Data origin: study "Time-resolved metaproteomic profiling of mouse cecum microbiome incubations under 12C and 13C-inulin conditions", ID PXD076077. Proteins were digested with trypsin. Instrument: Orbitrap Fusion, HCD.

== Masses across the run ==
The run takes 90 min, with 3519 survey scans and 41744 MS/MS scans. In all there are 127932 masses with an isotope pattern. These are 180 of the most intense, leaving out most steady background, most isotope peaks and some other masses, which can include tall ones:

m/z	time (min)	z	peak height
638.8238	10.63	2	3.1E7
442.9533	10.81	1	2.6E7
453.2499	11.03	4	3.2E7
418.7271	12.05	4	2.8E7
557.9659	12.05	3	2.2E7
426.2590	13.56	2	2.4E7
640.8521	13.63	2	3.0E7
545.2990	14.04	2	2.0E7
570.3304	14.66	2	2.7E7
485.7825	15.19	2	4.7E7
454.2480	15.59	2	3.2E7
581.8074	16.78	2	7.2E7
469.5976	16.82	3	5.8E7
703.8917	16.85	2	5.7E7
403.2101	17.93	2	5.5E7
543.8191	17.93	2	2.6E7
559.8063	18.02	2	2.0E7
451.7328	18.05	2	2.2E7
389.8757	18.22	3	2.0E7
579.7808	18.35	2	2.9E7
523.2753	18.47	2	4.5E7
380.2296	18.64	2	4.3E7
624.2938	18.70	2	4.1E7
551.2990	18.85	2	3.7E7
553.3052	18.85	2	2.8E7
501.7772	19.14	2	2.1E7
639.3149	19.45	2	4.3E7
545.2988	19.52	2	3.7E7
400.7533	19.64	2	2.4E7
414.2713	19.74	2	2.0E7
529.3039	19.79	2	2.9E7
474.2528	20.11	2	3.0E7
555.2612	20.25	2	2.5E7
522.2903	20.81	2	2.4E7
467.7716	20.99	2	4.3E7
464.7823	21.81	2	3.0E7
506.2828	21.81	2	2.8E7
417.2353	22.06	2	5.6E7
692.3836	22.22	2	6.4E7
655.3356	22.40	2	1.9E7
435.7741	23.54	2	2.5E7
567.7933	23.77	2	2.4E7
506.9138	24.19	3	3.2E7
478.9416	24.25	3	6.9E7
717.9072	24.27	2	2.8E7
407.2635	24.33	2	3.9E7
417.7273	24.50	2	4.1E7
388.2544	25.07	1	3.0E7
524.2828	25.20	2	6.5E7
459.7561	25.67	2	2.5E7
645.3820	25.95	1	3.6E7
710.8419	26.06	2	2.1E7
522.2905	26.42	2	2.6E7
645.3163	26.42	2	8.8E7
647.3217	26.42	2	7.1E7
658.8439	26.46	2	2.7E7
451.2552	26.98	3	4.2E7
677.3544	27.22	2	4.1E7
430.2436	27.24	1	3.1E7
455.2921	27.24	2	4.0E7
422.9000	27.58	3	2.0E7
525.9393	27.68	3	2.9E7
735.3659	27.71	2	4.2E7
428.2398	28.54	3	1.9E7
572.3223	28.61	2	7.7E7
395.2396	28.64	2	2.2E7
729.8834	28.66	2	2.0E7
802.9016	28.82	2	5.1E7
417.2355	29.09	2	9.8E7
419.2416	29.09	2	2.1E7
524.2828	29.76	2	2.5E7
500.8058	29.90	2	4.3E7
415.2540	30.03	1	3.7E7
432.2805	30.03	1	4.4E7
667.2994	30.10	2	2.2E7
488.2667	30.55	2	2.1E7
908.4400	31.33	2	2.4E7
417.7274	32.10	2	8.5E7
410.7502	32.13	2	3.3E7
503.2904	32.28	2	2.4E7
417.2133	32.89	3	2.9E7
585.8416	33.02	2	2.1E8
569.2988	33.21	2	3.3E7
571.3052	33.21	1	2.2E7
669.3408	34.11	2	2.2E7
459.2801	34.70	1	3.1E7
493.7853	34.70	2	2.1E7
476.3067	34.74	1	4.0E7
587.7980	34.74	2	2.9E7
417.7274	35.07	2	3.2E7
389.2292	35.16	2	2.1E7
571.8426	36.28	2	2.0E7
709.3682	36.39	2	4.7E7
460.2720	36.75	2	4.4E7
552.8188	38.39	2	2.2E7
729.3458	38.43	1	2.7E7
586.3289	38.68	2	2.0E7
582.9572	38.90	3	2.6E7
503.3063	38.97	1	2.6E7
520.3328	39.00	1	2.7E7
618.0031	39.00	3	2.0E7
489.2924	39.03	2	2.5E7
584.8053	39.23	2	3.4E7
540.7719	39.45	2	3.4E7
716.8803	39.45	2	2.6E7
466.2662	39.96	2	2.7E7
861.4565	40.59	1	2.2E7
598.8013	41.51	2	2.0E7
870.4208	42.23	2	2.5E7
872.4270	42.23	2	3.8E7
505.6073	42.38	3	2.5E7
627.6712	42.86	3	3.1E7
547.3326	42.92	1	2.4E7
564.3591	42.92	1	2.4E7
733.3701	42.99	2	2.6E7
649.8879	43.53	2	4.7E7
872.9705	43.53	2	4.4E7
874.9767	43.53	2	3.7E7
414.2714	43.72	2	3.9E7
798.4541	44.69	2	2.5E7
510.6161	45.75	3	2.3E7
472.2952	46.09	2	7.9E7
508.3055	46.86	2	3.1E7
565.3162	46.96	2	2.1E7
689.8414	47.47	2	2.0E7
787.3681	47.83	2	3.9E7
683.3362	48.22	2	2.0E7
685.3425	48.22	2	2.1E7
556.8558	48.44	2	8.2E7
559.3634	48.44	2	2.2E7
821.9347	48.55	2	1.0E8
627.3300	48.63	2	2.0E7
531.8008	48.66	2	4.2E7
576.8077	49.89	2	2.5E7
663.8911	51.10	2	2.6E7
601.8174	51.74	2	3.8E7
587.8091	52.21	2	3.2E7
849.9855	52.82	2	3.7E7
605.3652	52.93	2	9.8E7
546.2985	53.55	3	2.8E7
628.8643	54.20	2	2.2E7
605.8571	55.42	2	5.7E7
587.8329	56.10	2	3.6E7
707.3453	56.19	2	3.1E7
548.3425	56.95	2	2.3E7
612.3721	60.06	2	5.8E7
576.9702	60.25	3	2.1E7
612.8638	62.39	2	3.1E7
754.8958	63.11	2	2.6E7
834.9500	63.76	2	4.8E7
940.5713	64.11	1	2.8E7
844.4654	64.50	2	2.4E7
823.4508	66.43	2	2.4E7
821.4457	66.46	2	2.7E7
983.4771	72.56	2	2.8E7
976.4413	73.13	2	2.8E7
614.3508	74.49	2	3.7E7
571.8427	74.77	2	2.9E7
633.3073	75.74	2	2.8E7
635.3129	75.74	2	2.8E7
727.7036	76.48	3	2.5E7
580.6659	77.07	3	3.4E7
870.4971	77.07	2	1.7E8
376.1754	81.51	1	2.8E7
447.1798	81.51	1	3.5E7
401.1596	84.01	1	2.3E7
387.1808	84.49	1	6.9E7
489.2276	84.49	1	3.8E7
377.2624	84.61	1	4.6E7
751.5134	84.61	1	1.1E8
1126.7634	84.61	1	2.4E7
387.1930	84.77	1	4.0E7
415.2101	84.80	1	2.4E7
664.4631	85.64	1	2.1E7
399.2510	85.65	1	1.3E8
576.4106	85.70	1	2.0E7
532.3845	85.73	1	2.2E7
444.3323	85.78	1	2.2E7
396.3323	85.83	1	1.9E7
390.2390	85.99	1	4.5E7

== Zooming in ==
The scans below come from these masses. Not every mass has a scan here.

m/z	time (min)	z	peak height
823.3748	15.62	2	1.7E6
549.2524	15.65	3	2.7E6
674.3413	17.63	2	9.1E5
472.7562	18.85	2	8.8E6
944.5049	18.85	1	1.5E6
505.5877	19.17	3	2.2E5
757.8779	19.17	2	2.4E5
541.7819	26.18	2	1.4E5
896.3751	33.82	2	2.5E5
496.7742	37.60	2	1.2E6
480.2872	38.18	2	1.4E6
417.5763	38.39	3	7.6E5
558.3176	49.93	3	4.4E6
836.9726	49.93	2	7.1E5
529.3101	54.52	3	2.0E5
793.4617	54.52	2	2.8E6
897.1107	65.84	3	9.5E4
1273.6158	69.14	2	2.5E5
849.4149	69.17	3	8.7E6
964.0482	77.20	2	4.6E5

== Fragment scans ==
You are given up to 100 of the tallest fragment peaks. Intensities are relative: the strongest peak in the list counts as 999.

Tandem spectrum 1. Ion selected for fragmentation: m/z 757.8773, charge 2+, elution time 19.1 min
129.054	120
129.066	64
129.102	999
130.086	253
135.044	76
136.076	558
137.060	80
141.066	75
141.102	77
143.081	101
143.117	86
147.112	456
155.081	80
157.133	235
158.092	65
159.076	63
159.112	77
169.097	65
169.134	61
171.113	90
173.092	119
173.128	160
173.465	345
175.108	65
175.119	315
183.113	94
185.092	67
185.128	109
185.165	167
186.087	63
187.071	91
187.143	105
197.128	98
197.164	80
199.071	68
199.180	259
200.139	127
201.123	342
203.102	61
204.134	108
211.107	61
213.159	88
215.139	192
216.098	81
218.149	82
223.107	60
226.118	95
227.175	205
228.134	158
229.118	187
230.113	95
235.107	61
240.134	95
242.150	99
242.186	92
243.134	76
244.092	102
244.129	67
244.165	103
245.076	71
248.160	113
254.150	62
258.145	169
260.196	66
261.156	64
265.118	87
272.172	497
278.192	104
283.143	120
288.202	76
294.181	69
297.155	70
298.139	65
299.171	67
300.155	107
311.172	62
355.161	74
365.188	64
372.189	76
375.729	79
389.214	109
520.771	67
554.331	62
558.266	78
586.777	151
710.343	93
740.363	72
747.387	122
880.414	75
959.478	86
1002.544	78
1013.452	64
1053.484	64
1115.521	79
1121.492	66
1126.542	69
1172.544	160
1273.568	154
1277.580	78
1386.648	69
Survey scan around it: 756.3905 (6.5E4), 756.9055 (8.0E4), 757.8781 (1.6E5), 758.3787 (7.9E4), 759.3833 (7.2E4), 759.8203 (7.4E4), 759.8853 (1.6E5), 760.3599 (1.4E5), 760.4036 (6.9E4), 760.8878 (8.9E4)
Top candidate: KLGYYDESGINQK (confidence 0.99)
Fragment annotation: 129.102 (y1-H2O) | 130.086 (y1-NH3) | 136.076 (immonium Y) | 147.112 (y1) | 242.186 (b2) | 258.145 (y2-NH3) | 372.189 (y3-NH3) | 389.214 (y3) | 740.363 (b6) | 1013.452 (b9) | 1053.484 (y9) | 1126.542 (b10) | 1273.568 (y11) | 1386.648 (y12)

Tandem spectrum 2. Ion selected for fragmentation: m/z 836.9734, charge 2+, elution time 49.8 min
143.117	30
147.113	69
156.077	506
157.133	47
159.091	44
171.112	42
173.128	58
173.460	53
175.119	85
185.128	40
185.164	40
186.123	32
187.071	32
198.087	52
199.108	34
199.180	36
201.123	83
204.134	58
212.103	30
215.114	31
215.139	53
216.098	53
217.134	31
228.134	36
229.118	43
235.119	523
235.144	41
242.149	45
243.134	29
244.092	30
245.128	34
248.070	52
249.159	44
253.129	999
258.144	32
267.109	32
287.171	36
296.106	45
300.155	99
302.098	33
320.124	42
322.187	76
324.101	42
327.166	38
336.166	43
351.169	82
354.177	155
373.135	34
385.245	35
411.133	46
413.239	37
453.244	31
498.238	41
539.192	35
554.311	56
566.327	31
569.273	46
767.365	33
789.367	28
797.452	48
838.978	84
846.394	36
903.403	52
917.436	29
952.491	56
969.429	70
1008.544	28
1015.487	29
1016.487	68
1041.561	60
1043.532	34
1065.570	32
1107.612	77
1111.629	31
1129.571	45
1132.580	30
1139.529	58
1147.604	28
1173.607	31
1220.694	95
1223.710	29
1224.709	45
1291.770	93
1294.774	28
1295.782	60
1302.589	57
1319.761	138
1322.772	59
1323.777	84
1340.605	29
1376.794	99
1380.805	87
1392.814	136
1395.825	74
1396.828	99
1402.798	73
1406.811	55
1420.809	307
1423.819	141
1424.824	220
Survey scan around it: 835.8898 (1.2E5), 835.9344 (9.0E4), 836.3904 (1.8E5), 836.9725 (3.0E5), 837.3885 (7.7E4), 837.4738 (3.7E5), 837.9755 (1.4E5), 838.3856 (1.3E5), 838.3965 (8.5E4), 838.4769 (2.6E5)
Top candidate: LADLIDRPNVLVTPH (confidence 0.99)
Fragment annotation: 156.077 (y1) | 157.133 (a2) | 185.128 (b2) | 235.119 (y2-H2O) | 253.129 (y2) | 300.155 (b3) | 336.166 (y3-H2O) | 354.177 (y3) | 385.245 (a4) | 413.239 (b4) | 453.244 (y4) | 554.311 (b10++) | 566.327 (y5) | 797.452 (b7) | 1008.544 (b9) | 1107.612 (b10) | 1220.694 (b11) | 1291.770 (a12) | 1319.761 (b12) | 1392.814 (a13) | 1402.798 (b13-H2O) | 1420.809 (b13)

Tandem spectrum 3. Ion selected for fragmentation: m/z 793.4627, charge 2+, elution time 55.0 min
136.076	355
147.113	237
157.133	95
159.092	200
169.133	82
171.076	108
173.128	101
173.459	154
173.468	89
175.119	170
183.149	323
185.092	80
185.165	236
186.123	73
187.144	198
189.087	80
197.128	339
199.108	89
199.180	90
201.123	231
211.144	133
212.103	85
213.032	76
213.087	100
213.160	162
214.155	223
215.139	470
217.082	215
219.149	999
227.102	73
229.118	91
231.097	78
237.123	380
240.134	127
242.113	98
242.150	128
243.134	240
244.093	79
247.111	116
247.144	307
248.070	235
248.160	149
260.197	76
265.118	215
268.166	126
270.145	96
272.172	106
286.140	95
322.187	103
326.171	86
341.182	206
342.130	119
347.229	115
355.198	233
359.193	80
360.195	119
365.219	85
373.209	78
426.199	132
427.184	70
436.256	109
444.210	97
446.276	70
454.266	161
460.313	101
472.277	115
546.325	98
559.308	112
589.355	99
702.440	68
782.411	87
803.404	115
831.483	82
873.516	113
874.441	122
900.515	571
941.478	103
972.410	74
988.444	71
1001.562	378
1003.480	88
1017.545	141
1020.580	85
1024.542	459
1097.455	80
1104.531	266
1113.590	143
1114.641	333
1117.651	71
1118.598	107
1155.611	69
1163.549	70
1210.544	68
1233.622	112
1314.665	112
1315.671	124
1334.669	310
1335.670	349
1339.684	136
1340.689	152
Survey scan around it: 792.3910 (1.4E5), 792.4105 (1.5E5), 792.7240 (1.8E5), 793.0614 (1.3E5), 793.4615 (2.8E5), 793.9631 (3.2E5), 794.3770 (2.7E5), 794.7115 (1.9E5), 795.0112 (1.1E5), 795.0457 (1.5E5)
Top candidate: ITASVITPASVAQSIK (confidence 0.99)
Fragment annotation: 147.113 (y1) | 187.144 (a2) | 197.128 (b2-H2O) | 215.139 (b2) | 260.197 (y2) | 268.166 (b3-H2O) | 270.145 (int(TPA)) | 347.229 (y3) | 355.198 (b4-H2O) | 359.193 (int(TASV)) | 373.209 (b4) | 454.266 (b5-H2O) | 472.277 (b5) | 546.325 (y5) | 900.515 (y9) | 1001.562 (y10) | 1114.641 (y11)

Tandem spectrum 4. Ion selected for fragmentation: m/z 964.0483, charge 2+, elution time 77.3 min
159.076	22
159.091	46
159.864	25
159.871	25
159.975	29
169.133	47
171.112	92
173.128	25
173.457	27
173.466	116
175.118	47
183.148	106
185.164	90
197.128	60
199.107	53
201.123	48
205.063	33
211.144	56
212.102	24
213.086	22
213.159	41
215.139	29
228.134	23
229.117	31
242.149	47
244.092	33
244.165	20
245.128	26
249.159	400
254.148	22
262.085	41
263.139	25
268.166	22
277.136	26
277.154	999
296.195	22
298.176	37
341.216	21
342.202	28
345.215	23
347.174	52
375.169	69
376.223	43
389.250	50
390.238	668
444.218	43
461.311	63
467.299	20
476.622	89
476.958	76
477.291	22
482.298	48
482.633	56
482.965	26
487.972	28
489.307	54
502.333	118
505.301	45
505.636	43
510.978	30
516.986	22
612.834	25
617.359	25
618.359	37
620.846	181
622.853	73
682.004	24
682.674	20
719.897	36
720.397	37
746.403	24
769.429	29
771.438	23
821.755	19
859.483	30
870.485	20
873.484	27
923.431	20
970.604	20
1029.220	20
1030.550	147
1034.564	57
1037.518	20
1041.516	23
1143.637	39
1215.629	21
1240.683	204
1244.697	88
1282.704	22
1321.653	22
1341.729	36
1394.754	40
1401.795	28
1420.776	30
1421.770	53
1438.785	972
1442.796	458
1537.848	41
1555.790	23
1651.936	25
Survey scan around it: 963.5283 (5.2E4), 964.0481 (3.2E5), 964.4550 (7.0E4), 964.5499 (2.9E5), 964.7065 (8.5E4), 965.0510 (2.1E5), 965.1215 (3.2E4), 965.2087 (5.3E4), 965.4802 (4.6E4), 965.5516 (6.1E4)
Top candidate: LYLVPTPIGNLEDITLR (confidence 0.98)
Fragment annotation: 169.133 (int(VP-CO)) | 171.112 (int(IG)) | 175.118 (y1) | 183.148 (int(PI-CO)) | 185.164 (int(LV-CO)) | 197.128 (int(VP)) | 199.107 (int(PT)) | 201.123 (int(DI-CO)) | 211.144 (int(PI)) | 213.159 (int(LV)) | 215.139 (int(IT)) | 228.134 (int(NL)) | 229.117 (int(DI)) | 249.159 (a2) | 268.166 (int(PIG)) | 277.154 (b2) | 298.176 (int(VPT)) | 376.223 (int(YLV)) | 389.250 (y3) | 390.238 (b3) | 461.311 (a4) | 489.307 (b4) | 502.333 (y4) | 617.359 (y5) | 620.846 (y11++) | 719.897 (y13++) | 720.397 (y13++ 13C) | 746.403 (y6) | 769.429 (y14++) | 859.483 (y7) | 1030.550 (y9) | 1143.637 (y10) | 1240.683 (y11) | 1341.729 (y12) | 1420.776 (y13-H2O) | 1421.770 (y13-NH3) | 1438.785 (y13) | 1537.848 (y14)

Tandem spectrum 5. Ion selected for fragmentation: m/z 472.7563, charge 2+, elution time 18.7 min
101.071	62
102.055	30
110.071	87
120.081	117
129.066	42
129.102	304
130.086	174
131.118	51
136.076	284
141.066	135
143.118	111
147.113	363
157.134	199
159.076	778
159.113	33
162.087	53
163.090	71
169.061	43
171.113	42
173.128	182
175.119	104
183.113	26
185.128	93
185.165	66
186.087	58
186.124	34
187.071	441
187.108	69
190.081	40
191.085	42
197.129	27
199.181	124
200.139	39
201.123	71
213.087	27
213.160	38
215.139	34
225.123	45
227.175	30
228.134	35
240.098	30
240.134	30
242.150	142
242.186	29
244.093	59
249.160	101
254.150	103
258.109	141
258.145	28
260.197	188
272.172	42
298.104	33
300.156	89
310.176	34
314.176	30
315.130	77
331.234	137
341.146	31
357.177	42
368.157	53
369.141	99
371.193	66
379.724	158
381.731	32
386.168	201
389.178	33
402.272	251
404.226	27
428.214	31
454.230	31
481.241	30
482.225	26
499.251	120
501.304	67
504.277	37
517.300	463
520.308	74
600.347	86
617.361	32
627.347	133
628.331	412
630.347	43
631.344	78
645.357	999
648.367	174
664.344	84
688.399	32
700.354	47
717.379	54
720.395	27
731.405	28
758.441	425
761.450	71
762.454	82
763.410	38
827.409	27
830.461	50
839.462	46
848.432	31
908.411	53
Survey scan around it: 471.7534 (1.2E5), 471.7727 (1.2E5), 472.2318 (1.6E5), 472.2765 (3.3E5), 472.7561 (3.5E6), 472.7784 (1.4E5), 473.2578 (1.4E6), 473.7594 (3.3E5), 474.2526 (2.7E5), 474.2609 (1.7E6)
Top candidate: DAIQDAAIK (confidence 0.98)
Fragment annotation: 101.071 (immonium Q) | 129.102 (y1-H2O) | 130.086 (y1-NH3) | 147.113 (y1) | 157.134 (int(AI-CO)) | 159.076 (a2) | 169.061 (b2-H2O) | 185.128 (int(AI)) | 187.071 (b2) | 242.150 (int(IQ)) | 242.186 (y2-H2O) | 244.093 (int(QD)) | 258.109 (int(DAA)) | 260.197 (y2) | 300.156 (b3) | 314.176 (y6-H2O++) | 315.130 (int(QDA)) | 331.234 (y3) | 357.177 (int(IQD)) | 371.193 (int(DAAI)) | 379.724 (y7++) | 386.168 (int(QDAA)) | 402.272 (y4) | 428.214 (b4) | 517.300 (y5) | 627.347 (y6-H2O) | 628.331 (y6-NH3) | 645.357 (y6) | 758.441 (y7)

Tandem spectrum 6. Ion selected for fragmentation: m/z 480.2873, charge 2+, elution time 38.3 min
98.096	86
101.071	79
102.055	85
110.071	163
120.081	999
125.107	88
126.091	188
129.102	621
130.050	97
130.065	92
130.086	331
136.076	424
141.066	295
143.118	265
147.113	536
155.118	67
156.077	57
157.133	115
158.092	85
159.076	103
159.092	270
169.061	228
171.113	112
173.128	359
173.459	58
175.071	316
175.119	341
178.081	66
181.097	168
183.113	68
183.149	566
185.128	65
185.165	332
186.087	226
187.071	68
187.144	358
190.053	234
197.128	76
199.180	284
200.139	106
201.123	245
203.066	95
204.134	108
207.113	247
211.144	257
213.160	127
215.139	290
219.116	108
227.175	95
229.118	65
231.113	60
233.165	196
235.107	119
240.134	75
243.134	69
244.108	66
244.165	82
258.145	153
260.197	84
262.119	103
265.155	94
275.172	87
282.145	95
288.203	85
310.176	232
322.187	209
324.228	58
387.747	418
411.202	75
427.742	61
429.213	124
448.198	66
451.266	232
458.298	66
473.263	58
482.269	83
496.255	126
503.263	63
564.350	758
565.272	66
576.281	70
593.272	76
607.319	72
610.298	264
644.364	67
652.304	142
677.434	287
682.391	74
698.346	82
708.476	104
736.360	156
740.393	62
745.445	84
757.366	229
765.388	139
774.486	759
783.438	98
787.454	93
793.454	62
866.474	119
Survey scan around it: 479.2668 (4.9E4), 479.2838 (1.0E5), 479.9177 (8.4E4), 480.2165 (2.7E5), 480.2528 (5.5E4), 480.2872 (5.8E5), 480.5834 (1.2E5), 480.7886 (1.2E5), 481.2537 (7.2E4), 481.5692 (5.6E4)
Top candidate: ANPILYIR (confidence 0.99)
Fragment annotation: 136.076 (immonium Y) | 158.092 (a2) | 169.061 (b2-NH3) | 175.119 (y1) | 186.087 (b2) | 288.203 (y2) | 324.228 (int(PIL)) | 387.747 (y6++) | 451.266 (y3) | 564.350 (y4) | 677.434 (y5) | 774.486 (y6)

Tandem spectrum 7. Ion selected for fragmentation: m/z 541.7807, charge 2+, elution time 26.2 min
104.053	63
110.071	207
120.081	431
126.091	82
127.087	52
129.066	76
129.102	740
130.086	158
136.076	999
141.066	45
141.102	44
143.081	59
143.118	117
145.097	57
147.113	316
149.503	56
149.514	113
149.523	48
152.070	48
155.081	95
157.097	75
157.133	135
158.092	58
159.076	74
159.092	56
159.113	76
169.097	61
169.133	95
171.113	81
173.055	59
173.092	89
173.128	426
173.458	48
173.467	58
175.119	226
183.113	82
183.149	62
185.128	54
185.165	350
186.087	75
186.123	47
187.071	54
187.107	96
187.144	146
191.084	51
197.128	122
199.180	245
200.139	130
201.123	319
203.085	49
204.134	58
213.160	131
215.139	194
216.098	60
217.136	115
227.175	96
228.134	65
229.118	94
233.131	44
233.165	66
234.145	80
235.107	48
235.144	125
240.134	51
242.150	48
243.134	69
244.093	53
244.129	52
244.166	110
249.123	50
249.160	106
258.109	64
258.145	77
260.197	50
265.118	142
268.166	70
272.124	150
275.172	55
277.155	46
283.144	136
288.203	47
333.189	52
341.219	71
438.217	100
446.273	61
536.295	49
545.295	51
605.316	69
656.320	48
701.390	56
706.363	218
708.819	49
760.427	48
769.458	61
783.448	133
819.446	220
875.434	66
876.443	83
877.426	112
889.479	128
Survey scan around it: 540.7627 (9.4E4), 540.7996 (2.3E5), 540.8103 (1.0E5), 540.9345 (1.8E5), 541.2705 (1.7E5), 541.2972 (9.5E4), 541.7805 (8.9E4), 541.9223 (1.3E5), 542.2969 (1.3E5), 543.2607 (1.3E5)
Top candidate: no confident match

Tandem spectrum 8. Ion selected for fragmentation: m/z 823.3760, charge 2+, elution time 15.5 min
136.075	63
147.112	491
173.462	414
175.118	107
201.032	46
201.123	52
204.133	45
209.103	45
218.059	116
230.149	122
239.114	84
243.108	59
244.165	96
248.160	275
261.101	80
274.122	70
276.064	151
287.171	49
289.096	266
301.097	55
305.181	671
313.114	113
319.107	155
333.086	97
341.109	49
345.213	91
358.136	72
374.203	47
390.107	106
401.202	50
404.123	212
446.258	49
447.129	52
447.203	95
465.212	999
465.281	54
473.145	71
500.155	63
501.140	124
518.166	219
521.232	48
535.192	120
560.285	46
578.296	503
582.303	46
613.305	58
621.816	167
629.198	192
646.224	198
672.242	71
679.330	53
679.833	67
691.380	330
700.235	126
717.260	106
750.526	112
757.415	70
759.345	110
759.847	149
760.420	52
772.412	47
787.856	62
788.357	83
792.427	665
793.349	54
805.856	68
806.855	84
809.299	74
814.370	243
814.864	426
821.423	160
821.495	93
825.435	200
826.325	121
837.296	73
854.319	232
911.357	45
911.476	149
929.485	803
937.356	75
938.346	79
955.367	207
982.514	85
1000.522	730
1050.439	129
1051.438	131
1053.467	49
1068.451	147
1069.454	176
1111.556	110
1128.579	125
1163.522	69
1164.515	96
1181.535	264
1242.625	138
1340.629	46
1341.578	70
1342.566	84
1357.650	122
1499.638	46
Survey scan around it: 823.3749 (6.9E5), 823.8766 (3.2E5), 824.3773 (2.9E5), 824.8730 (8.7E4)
Top candidate: AGC[+57.0215]DNQAHTLLC[+57.0215]GTK (confidence 0.99)
Fragment annotation: 147.112 (y1) | 209.103 (int(AH)) | 218.059 (int(GC[+57.0215])) | 230.149 (y2-H2O) | 239.114 (int(HT)) | 243.108 (int(NQ)) | 248.160 (y2) | 261.101 (a3) | 274.122 (int(LC[+57.0215])) | 276.064 (int(C[+57.0215]D)) | 287.171 (y3-H2O) | 289.096 (b3) | 301.097 (int(C[+57.0215]GT-H2O)) | 305.181 (y3) | 319.107 (int(C[+57.0215]GT)) | 333.086 (int(GC[+57.0215]D)) | 358.136 (int(DNQ)) | 390.107 (int(C[+57.0215]DN)) | 404.123 (b4) | 447.129 (int(GC[+57.0215]DN)) | 447.203 (y4-H2O) | 465.212 (y4) | 465.281 (int(HTLL)) | 500.155 (b5-H2O) | 501.140 (b5-NH3) | 518.166 (b5) | 560.285 (y5-H2O) | 578.296 (y5) | 613.305 (y11-NH3++) | 621.816 (y11++) | 629.198 (b6-NH3) | 646.224 (b6) | 679.330 (y12++) | 679.833 (y12++ 13C) | 691.380 (y6) | 700.235 (b7-NH3) | 717.260 (b7) | 759.345 (y13++) | 759.847 (y13++ 13C) | 787.856 (y14++) | 788.357 (y14++ 13C) | 792.427 (y7) | 814.370 (p-H2O++) | 814.864 (p-NH3++) | 826.325 (a8) | 837.296 (b8-NH3) | 854.319 (b8) | 911.476 (y8-H2O) | 929.485 (y8) | 937.356 (b9-H2O) | 938.346 (b9-NH3) | 955.367 (b9) | 982.514 (y9-H2O) | 1000.522 (y9) | 1050.439 (b10-H2O) | 1051.438 (b10-H2O 13C) | 1068.451 (b10) | 1069.454 (b10 13C) | 1111.556 (y10-NH3) | 1128.579 (y10) | 1163.522 (b11-H2O) | 1164.515 (b11-NH3) | 1181.535 (b11) | 1242.625 (y11) | 1340.629 (y12-NH3) | 1357.650 (y12) | 1499.638 (b14)

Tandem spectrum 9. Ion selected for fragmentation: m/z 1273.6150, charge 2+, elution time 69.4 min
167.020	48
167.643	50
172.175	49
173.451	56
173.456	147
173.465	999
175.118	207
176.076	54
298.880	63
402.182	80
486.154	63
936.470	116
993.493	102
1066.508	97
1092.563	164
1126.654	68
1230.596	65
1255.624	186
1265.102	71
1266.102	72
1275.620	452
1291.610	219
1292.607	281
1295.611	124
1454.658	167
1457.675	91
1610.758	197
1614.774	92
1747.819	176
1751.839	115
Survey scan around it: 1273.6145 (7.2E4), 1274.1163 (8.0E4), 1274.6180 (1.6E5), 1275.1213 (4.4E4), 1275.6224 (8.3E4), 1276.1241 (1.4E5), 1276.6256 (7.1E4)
Top candidate: LAC[+57.0215]GIGNIHGVYPEGWTGLNFDR (confidence 0.90)
Fragment annotation: 175.118 (y1) | 402.182 (b4) | 936.470 (b9) | 993.493 (b10) | 1092.563 (b11) | 1255.624 (b12) | 1265.102 (p-NH3++) | 1291.610 (y11) | 1292.607 (y11 13C) | 1454.658 (y12) | 1610.758 (y14) | 1747.819 (y15)

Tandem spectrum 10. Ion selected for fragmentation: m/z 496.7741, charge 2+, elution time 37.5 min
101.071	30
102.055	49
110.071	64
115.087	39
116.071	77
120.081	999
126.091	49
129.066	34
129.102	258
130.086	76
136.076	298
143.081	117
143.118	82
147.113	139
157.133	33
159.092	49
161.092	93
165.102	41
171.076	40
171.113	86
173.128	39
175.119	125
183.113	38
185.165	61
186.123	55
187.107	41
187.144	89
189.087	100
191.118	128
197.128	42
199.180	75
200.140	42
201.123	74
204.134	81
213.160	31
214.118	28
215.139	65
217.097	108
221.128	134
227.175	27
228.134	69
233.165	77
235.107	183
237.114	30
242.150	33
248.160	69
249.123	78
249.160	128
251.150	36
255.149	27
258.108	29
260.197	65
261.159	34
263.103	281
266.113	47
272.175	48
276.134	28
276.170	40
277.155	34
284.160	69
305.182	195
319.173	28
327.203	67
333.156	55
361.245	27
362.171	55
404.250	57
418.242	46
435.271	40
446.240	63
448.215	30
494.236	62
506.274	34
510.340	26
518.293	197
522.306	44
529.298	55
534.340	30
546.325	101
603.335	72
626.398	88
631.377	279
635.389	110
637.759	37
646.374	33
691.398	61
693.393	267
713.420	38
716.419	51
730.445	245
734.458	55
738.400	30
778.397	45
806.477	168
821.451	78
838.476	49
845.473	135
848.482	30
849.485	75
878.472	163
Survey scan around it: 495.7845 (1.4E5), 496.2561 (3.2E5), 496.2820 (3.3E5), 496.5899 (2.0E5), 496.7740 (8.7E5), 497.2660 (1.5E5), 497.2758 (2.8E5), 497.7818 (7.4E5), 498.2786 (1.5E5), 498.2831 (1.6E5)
Top candidate: FDVINVTGK (confidence 0.99)
Fragment annotation: 120.081 (immonium F) | 129.102 (y1-H2O) | 130.086 (y1-NH3) | 147.113 (y1) | 186.123 (y2-H2O) | 187.107 (y2-NH3) | 204.134 (y2) | 235.107 (a2) | 263.103 (b2) | 305.182 (y3) | 327.203 (int(VIN)) | 362.171 (b3) | 404.250 (y4) | 518.293 (y5) | 631.377 (y6) | 713.420 (y7-NH3) | 730.445 (y7) | 845.473 (y8)

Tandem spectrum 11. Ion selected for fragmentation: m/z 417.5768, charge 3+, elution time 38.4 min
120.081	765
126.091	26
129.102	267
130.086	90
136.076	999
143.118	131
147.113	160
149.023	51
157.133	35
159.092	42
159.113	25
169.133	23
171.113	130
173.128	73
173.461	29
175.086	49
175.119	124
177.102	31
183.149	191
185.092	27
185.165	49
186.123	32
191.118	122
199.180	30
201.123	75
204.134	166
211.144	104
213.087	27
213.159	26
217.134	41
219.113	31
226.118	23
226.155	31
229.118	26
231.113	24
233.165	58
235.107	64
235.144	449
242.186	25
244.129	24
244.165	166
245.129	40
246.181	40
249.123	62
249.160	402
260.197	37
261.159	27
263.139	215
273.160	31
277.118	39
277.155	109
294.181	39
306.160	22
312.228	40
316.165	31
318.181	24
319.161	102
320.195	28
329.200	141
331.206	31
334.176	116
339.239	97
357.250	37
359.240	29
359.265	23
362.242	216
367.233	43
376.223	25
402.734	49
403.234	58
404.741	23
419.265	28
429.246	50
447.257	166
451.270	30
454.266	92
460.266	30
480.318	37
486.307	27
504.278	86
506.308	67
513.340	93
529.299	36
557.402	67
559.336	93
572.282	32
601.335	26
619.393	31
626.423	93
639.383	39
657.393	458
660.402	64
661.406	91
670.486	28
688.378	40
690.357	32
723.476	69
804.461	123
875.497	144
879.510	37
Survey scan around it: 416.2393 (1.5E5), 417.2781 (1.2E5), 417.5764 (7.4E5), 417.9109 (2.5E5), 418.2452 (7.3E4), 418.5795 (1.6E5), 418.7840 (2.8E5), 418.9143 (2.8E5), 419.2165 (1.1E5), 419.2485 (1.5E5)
Top candidate: IYVAFPIKDGK (confidence 0.99)
Fragment annotation: 120.081 (immonium F) | 129.102 (y1-H2O) | 130.086 (y1-NH3) | 136.076 (immonium Y) | 143.118 (int(VA-CO)) | 147.113 (y1) | 171.113 (int(VA)) | 183.149 (int(PI-CO)) | 186.123 (y2-H2O) | 191.118 (int(AF-CO)) | 204.134 (y2) | 211.144 (int(PI)) | 217.134 (int(FP-CO)) | 219.113 (int(AF)) | 235.144 (int(YV-CO)) | 242.186 (int(IK)) | 244.129 (int(KD)) | 245.129 (int(FP)) | 249.160 (a2) | 263.139 (int(YV)) | 277.155 (b2) | 316.165 (int(AFP)) | 318.181 (int(VAF)) | 319.161 (y3) | 320.195 (y6-H2O++) | 329.200 (y6++) | 334.176 (int(YVA)) | 339.239 (int(PIK)) | 376.223 (b3) | 402.734 (y7++) | 419.265 (a4) | 429.246 (b4-H2O) | 447.257 (b4) | 454.266 (int(PIKD)) | 486.307 (int(FPIK)) | 639.383 (y6-H2O) | 657.393 (y6) | 804.461 (b7) | 875.497 (y8)

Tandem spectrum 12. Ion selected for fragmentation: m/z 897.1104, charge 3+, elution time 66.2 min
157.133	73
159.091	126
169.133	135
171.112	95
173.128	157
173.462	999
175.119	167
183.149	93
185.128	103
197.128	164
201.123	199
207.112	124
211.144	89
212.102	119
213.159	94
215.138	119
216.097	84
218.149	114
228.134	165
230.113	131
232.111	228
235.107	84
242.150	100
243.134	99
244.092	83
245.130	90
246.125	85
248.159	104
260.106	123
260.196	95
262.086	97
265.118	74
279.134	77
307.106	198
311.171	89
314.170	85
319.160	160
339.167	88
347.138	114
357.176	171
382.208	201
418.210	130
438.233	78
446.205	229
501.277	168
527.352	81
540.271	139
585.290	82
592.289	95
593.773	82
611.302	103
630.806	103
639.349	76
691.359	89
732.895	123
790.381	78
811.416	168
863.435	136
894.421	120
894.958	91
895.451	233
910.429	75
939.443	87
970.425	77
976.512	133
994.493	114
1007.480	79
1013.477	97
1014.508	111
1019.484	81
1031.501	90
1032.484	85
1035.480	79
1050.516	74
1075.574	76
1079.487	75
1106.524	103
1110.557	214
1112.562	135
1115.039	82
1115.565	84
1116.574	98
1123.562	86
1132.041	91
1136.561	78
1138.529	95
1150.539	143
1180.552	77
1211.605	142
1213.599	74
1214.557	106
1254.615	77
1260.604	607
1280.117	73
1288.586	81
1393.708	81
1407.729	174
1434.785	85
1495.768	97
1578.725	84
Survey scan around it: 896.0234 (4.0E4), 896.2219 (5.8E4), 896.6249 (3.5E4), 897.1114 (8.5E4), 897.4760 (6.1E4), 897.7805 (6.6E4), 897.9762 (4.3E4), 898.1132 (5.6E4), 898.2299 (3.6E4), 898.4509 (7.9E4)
Top candidate: GAAM[+15.9949]VPSEGTIYSPVTGEITVAYETK at M+2 (confidence 0.90)
Fragment annotation: 248.159 (y2) | 347.138 (b4) | 382.208 (b5-CH4SO) | 418.210 (a5) | 446.205 (b5) | 540.271 (y4) | 611.302 (y5) | 811.416 (y7) | 1110.557 (y10) | 1112.562 (y21-H2O++) | 1211.605 (y11) | 1280.117 (y24++) | 1407.729 (y13)

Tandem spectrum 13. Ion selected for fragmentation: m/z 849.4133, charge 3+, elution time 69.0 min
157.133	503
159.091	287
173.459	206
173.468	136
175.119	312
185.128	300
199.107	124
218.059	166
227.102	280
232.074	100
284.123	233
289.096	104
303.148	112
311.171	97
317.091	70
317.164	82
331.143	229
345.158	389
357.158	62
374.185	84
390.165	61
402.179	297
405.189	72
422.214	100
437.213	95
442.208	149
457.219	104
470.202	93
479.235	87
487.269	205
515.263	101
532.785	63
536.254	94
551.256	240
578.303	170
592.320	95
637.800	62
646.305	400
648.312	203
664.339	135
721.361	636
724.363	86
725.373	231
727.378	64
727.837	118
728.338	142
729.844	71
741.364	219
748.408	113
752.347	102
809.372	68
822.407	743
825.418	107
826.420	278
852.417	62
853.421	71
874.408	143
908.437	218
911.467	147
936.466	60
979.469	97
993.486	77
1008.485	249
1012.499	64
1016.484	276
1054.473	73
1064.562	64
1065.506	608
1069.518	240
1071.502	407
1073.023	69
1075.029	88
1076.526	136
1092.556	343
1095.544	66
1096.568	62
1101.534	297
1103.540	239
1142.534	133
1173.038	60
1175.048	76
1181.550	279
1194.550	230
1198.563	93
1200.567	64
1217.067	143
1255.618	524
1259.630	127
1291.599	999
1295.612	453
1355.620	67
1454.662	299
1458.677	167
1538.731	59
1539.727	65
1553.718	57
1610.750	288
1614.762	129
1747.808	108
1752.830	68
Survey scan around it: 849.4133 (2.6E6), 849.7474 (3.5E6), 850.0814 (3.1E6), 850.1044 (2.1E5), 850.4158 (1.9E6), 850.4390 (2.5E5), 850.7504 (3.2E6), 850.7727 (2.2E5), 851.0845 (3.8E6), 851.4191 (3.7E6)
The same neutral mass as scan 9, in a different charge state and at about the same time. The peaks in common include scan 9's b10, b11, b12, y1, y11, y12, y14 and y15.
Top candidate: LAC[+57.0215]GIGNIHGVYPEGWTGLNFDR (confidence 0.99)
Fragment annotation: 157.133 (a2) | 159.091 (immonium W) | 175.119 (y1) | 185.128 (b2) | 199.107 (int(PE-CO)) | 218.059 (int(C[+57.0215]G)) | 227.102 (int(PE)) | 232.074 (int(AC[+57.0215])) | 284.123 (int(PEG)) | 289.096 (int(AC[+57.0215]G)) | 317.164 (a3) | 331.143 (int(C[+57.0215]GI)) | 345.158 (b3) | 374.185 (a4) | 390.165 (int(YPE)) | 402.179 (b4) | 422.214 (int(GNIH)) | 437.213 (y3) | 457.219 (int(HGVY)) | 470.202 (int(PEGW)) | 487.269 (a5) | 515.263 (b5) | 551.256 (y4) | 646.305 (y11++) | 664.339 (y5) | 721.361 (y6) | 727.837 (y12++) | 728.338 (y12++ 13C) | 741.364 (b14++) | 822.407 (y7) | 874.408 (y15++) | 936.466 (b9) | 993.486 (b10) | 1008.485 (y8) | 1016.484 (y18++) | 1064.562 (a11) | 1065.506 (y9) | 1073.023 (y19++) | 1092.556 (b11) | 1101.534 (y20++) | 1173.038 (y21-NH3++) | 1181.550 (y21++) | 1194.550 (y10) | 1217.067 (y22++) | 1255.618 (b12) | 1291.599 (y11) | 1454.662 (y12) | 1538.731 (b15) | 1539.727 (b15 13C) | 1553.718 (y13) | 1610.750 (y14) | 1747.808 (y15)

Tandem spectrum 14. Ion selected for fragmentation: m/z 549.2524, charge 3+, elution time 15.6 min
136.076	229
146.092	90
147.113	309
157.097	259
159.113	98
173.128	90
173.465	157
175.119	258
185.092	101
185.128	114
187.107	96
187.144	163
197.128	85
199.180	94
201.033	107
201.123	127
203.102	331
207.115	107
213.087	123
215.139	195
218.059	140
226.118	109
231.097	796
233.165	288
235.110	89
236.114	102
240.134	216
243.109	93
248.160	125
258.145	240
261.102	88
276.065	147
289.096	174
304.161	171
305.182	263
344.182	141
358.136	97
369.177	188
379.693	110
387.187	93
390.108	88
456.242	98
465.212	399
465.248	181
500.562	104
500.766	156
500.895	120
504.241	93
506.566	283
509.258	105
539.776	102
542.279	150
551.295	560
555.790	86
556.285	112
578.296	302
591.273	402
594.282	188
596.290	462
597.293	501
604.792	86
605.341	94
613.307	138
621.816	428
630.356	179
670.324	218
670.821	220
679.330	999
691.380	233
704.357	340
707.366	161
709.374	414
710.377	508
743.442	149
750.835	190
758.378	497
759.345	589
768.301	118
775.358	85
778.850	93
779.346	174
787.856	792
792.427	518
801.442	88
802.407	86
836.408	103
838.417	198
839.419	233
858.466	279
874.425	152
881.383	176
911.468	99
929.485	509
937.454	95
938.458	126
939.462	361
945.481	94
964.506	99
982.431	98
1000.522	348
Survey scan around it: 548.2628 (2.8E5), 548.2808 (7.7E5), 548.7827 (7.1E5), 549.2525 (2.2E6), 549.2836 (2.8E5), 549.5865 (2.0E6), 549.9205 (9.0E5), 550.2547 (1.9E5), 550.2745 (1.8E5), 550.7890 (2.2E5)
The same neutral mass as scan 8, in a different charge state and at about the same time. Shared peaks include that scan's y6, y7, y8, y9, y11++, y12++, y13++ and y14++.
Top candidate: AGC[+57.0215]DNQAHTLLC[+57.0215]GTK (confidence 0.99)
Fragment annotation: 147.113 (y1) | 248.160 (y2) | 261.102 (a3) | 289.096 (b3) | 305.182 (y3) | 358.136 (int(DNQ)) | 390.108 (int(C[+57.0215]DN)) | 456.242 (y8-H2O++) | 465.212 (y4) | 465.248 (y8++) | 500.766 (y9++) | 506.566 (y13+++) | 555.790 (y10-H2O++) | 556.285 (y10-NH3++) | 578.296 (y5) | 591.273 (b11++) | 613.307 (y11-NH3++) | 621.816 (y11++) | 670.324 (y12-H2O++) | 670.821 (y12-NH3++) | 679.330 (y12++) | 691.380 (y6) | 750.835 (y13-NH3++) | 759.345 (y13++) | 778.850 (y14-H2O++) | 779.346 (y14-NH3++) | 787.856 (y14++) | 792.427 (y7) | 911.468 (y8-H2O) | 929.485 (y8) | 1000.522 (y9)

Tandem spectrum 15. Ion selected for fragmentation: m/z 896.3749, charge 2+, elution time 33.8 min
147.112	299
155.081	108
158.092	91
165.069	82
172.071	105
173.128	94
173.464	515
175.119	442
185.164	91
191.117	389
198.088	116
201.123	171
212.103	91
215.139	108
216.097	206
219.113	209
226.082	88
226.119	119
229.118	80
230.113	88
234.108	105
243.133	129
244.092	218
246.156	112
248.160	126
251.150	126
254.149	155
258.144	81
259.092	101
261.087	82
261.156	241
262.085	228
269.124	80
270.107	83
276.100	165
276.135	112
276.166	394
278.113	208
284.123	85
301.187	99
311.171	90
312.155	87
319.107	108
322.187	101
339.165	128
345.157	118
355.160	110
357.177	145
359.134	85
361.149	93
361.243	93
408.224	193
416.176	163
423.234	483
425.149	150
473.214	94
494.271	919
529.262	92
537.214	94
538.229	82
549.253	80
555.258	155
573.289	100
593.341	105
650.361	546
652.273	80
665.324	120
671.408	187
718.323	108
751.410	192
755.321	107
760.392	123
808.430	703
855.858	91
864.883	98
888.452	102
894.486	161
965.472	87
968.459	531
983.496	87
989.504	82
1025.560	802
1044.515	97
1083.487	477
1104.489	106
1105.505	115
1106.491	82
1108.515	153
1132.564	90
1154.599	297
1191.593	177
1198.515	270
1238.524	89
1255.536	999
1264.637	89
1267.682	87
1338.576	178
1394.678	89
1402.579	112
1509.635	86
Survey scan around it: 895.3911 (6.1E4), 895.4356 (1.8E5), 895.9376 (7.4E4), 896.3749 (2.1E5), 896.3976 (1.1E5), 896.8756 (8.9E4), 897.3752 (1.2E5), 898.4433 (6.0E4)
Top candidate: AFGNM[+15.9949]GDDC[+57.0215]GTGVAFTR (confidence 0.99)
Fragment annotation: 158.092 (y1-NH3) | 175.119 (y1) | 191.117 (a2) | 198.088 (int(GTG-H2O)) | 216.097 (int(GTG)) | 219.113 (b2) | 258.144 (int(TGV)) | 276.135 (b3) | 276.166 (y2) | 319.107 (int(GNM[+15.9949])) | 423.234 (y3) | 473.214 (b5-CH4SO) | 494.271 (y4) | 537.214 (b5) | 593.341 (y5) | 650.361 (y6) | 751.410 (y7) | 808.430 (y8) | 968.459 (y9) | 1083.487 (y10) | 1198.515 (y11) | 1255.536 (y12) | 1338.576 (y13-CH4SO) | 1402.579 (y13) | 1509.635 (y15-CH4SO)

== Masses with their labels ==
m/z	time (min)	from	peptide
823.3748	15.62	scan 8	AGC[+57.0215]DNQAHTLLC[+57.0215]GTK
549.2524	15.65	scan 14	AGC[+57.0215]DNQAHTLLC[+57.0215]GTK
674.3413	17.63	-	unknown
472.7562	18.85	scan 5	DAIQDAAIK
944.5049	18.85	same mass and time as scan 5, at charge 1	DAIQDAAIK
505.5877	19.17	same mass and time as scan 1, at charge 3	KLGYYDESGINQK
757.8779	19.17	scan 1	KLGYYDESGINQK
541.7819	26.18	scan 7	unknown
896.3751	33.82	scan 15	AFGNM[+15.9949]GDDC[+57.0215]GTGVAFTR
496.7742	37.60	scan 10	FDVINVTGK
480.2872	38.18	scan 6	ANPILYIR
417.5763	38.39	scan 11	IYVAFPIKDGK
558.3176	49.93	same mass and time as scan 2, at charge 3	LADLIDRPNVLVTPH
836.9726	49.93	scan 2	LADLIDRPNVLVTPH
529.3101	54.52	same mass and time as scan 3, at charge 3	ITASVITPASVAQSIK
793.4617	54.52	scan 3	ITASVITPASVAQSIK
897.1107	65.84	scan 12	GAAM[+15.9949]VPSEGTIYSPVTGEITVAYETK at M+2
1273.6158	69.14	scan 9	LAC[+57.0215]GIGNIHGVYPEGWTGLNFDR
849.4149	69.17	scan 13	LAC[+57.0215]GIGNIHGVYPEGWTGLNFDR
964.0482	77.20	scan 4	LYLVPTPIGNLEDITLR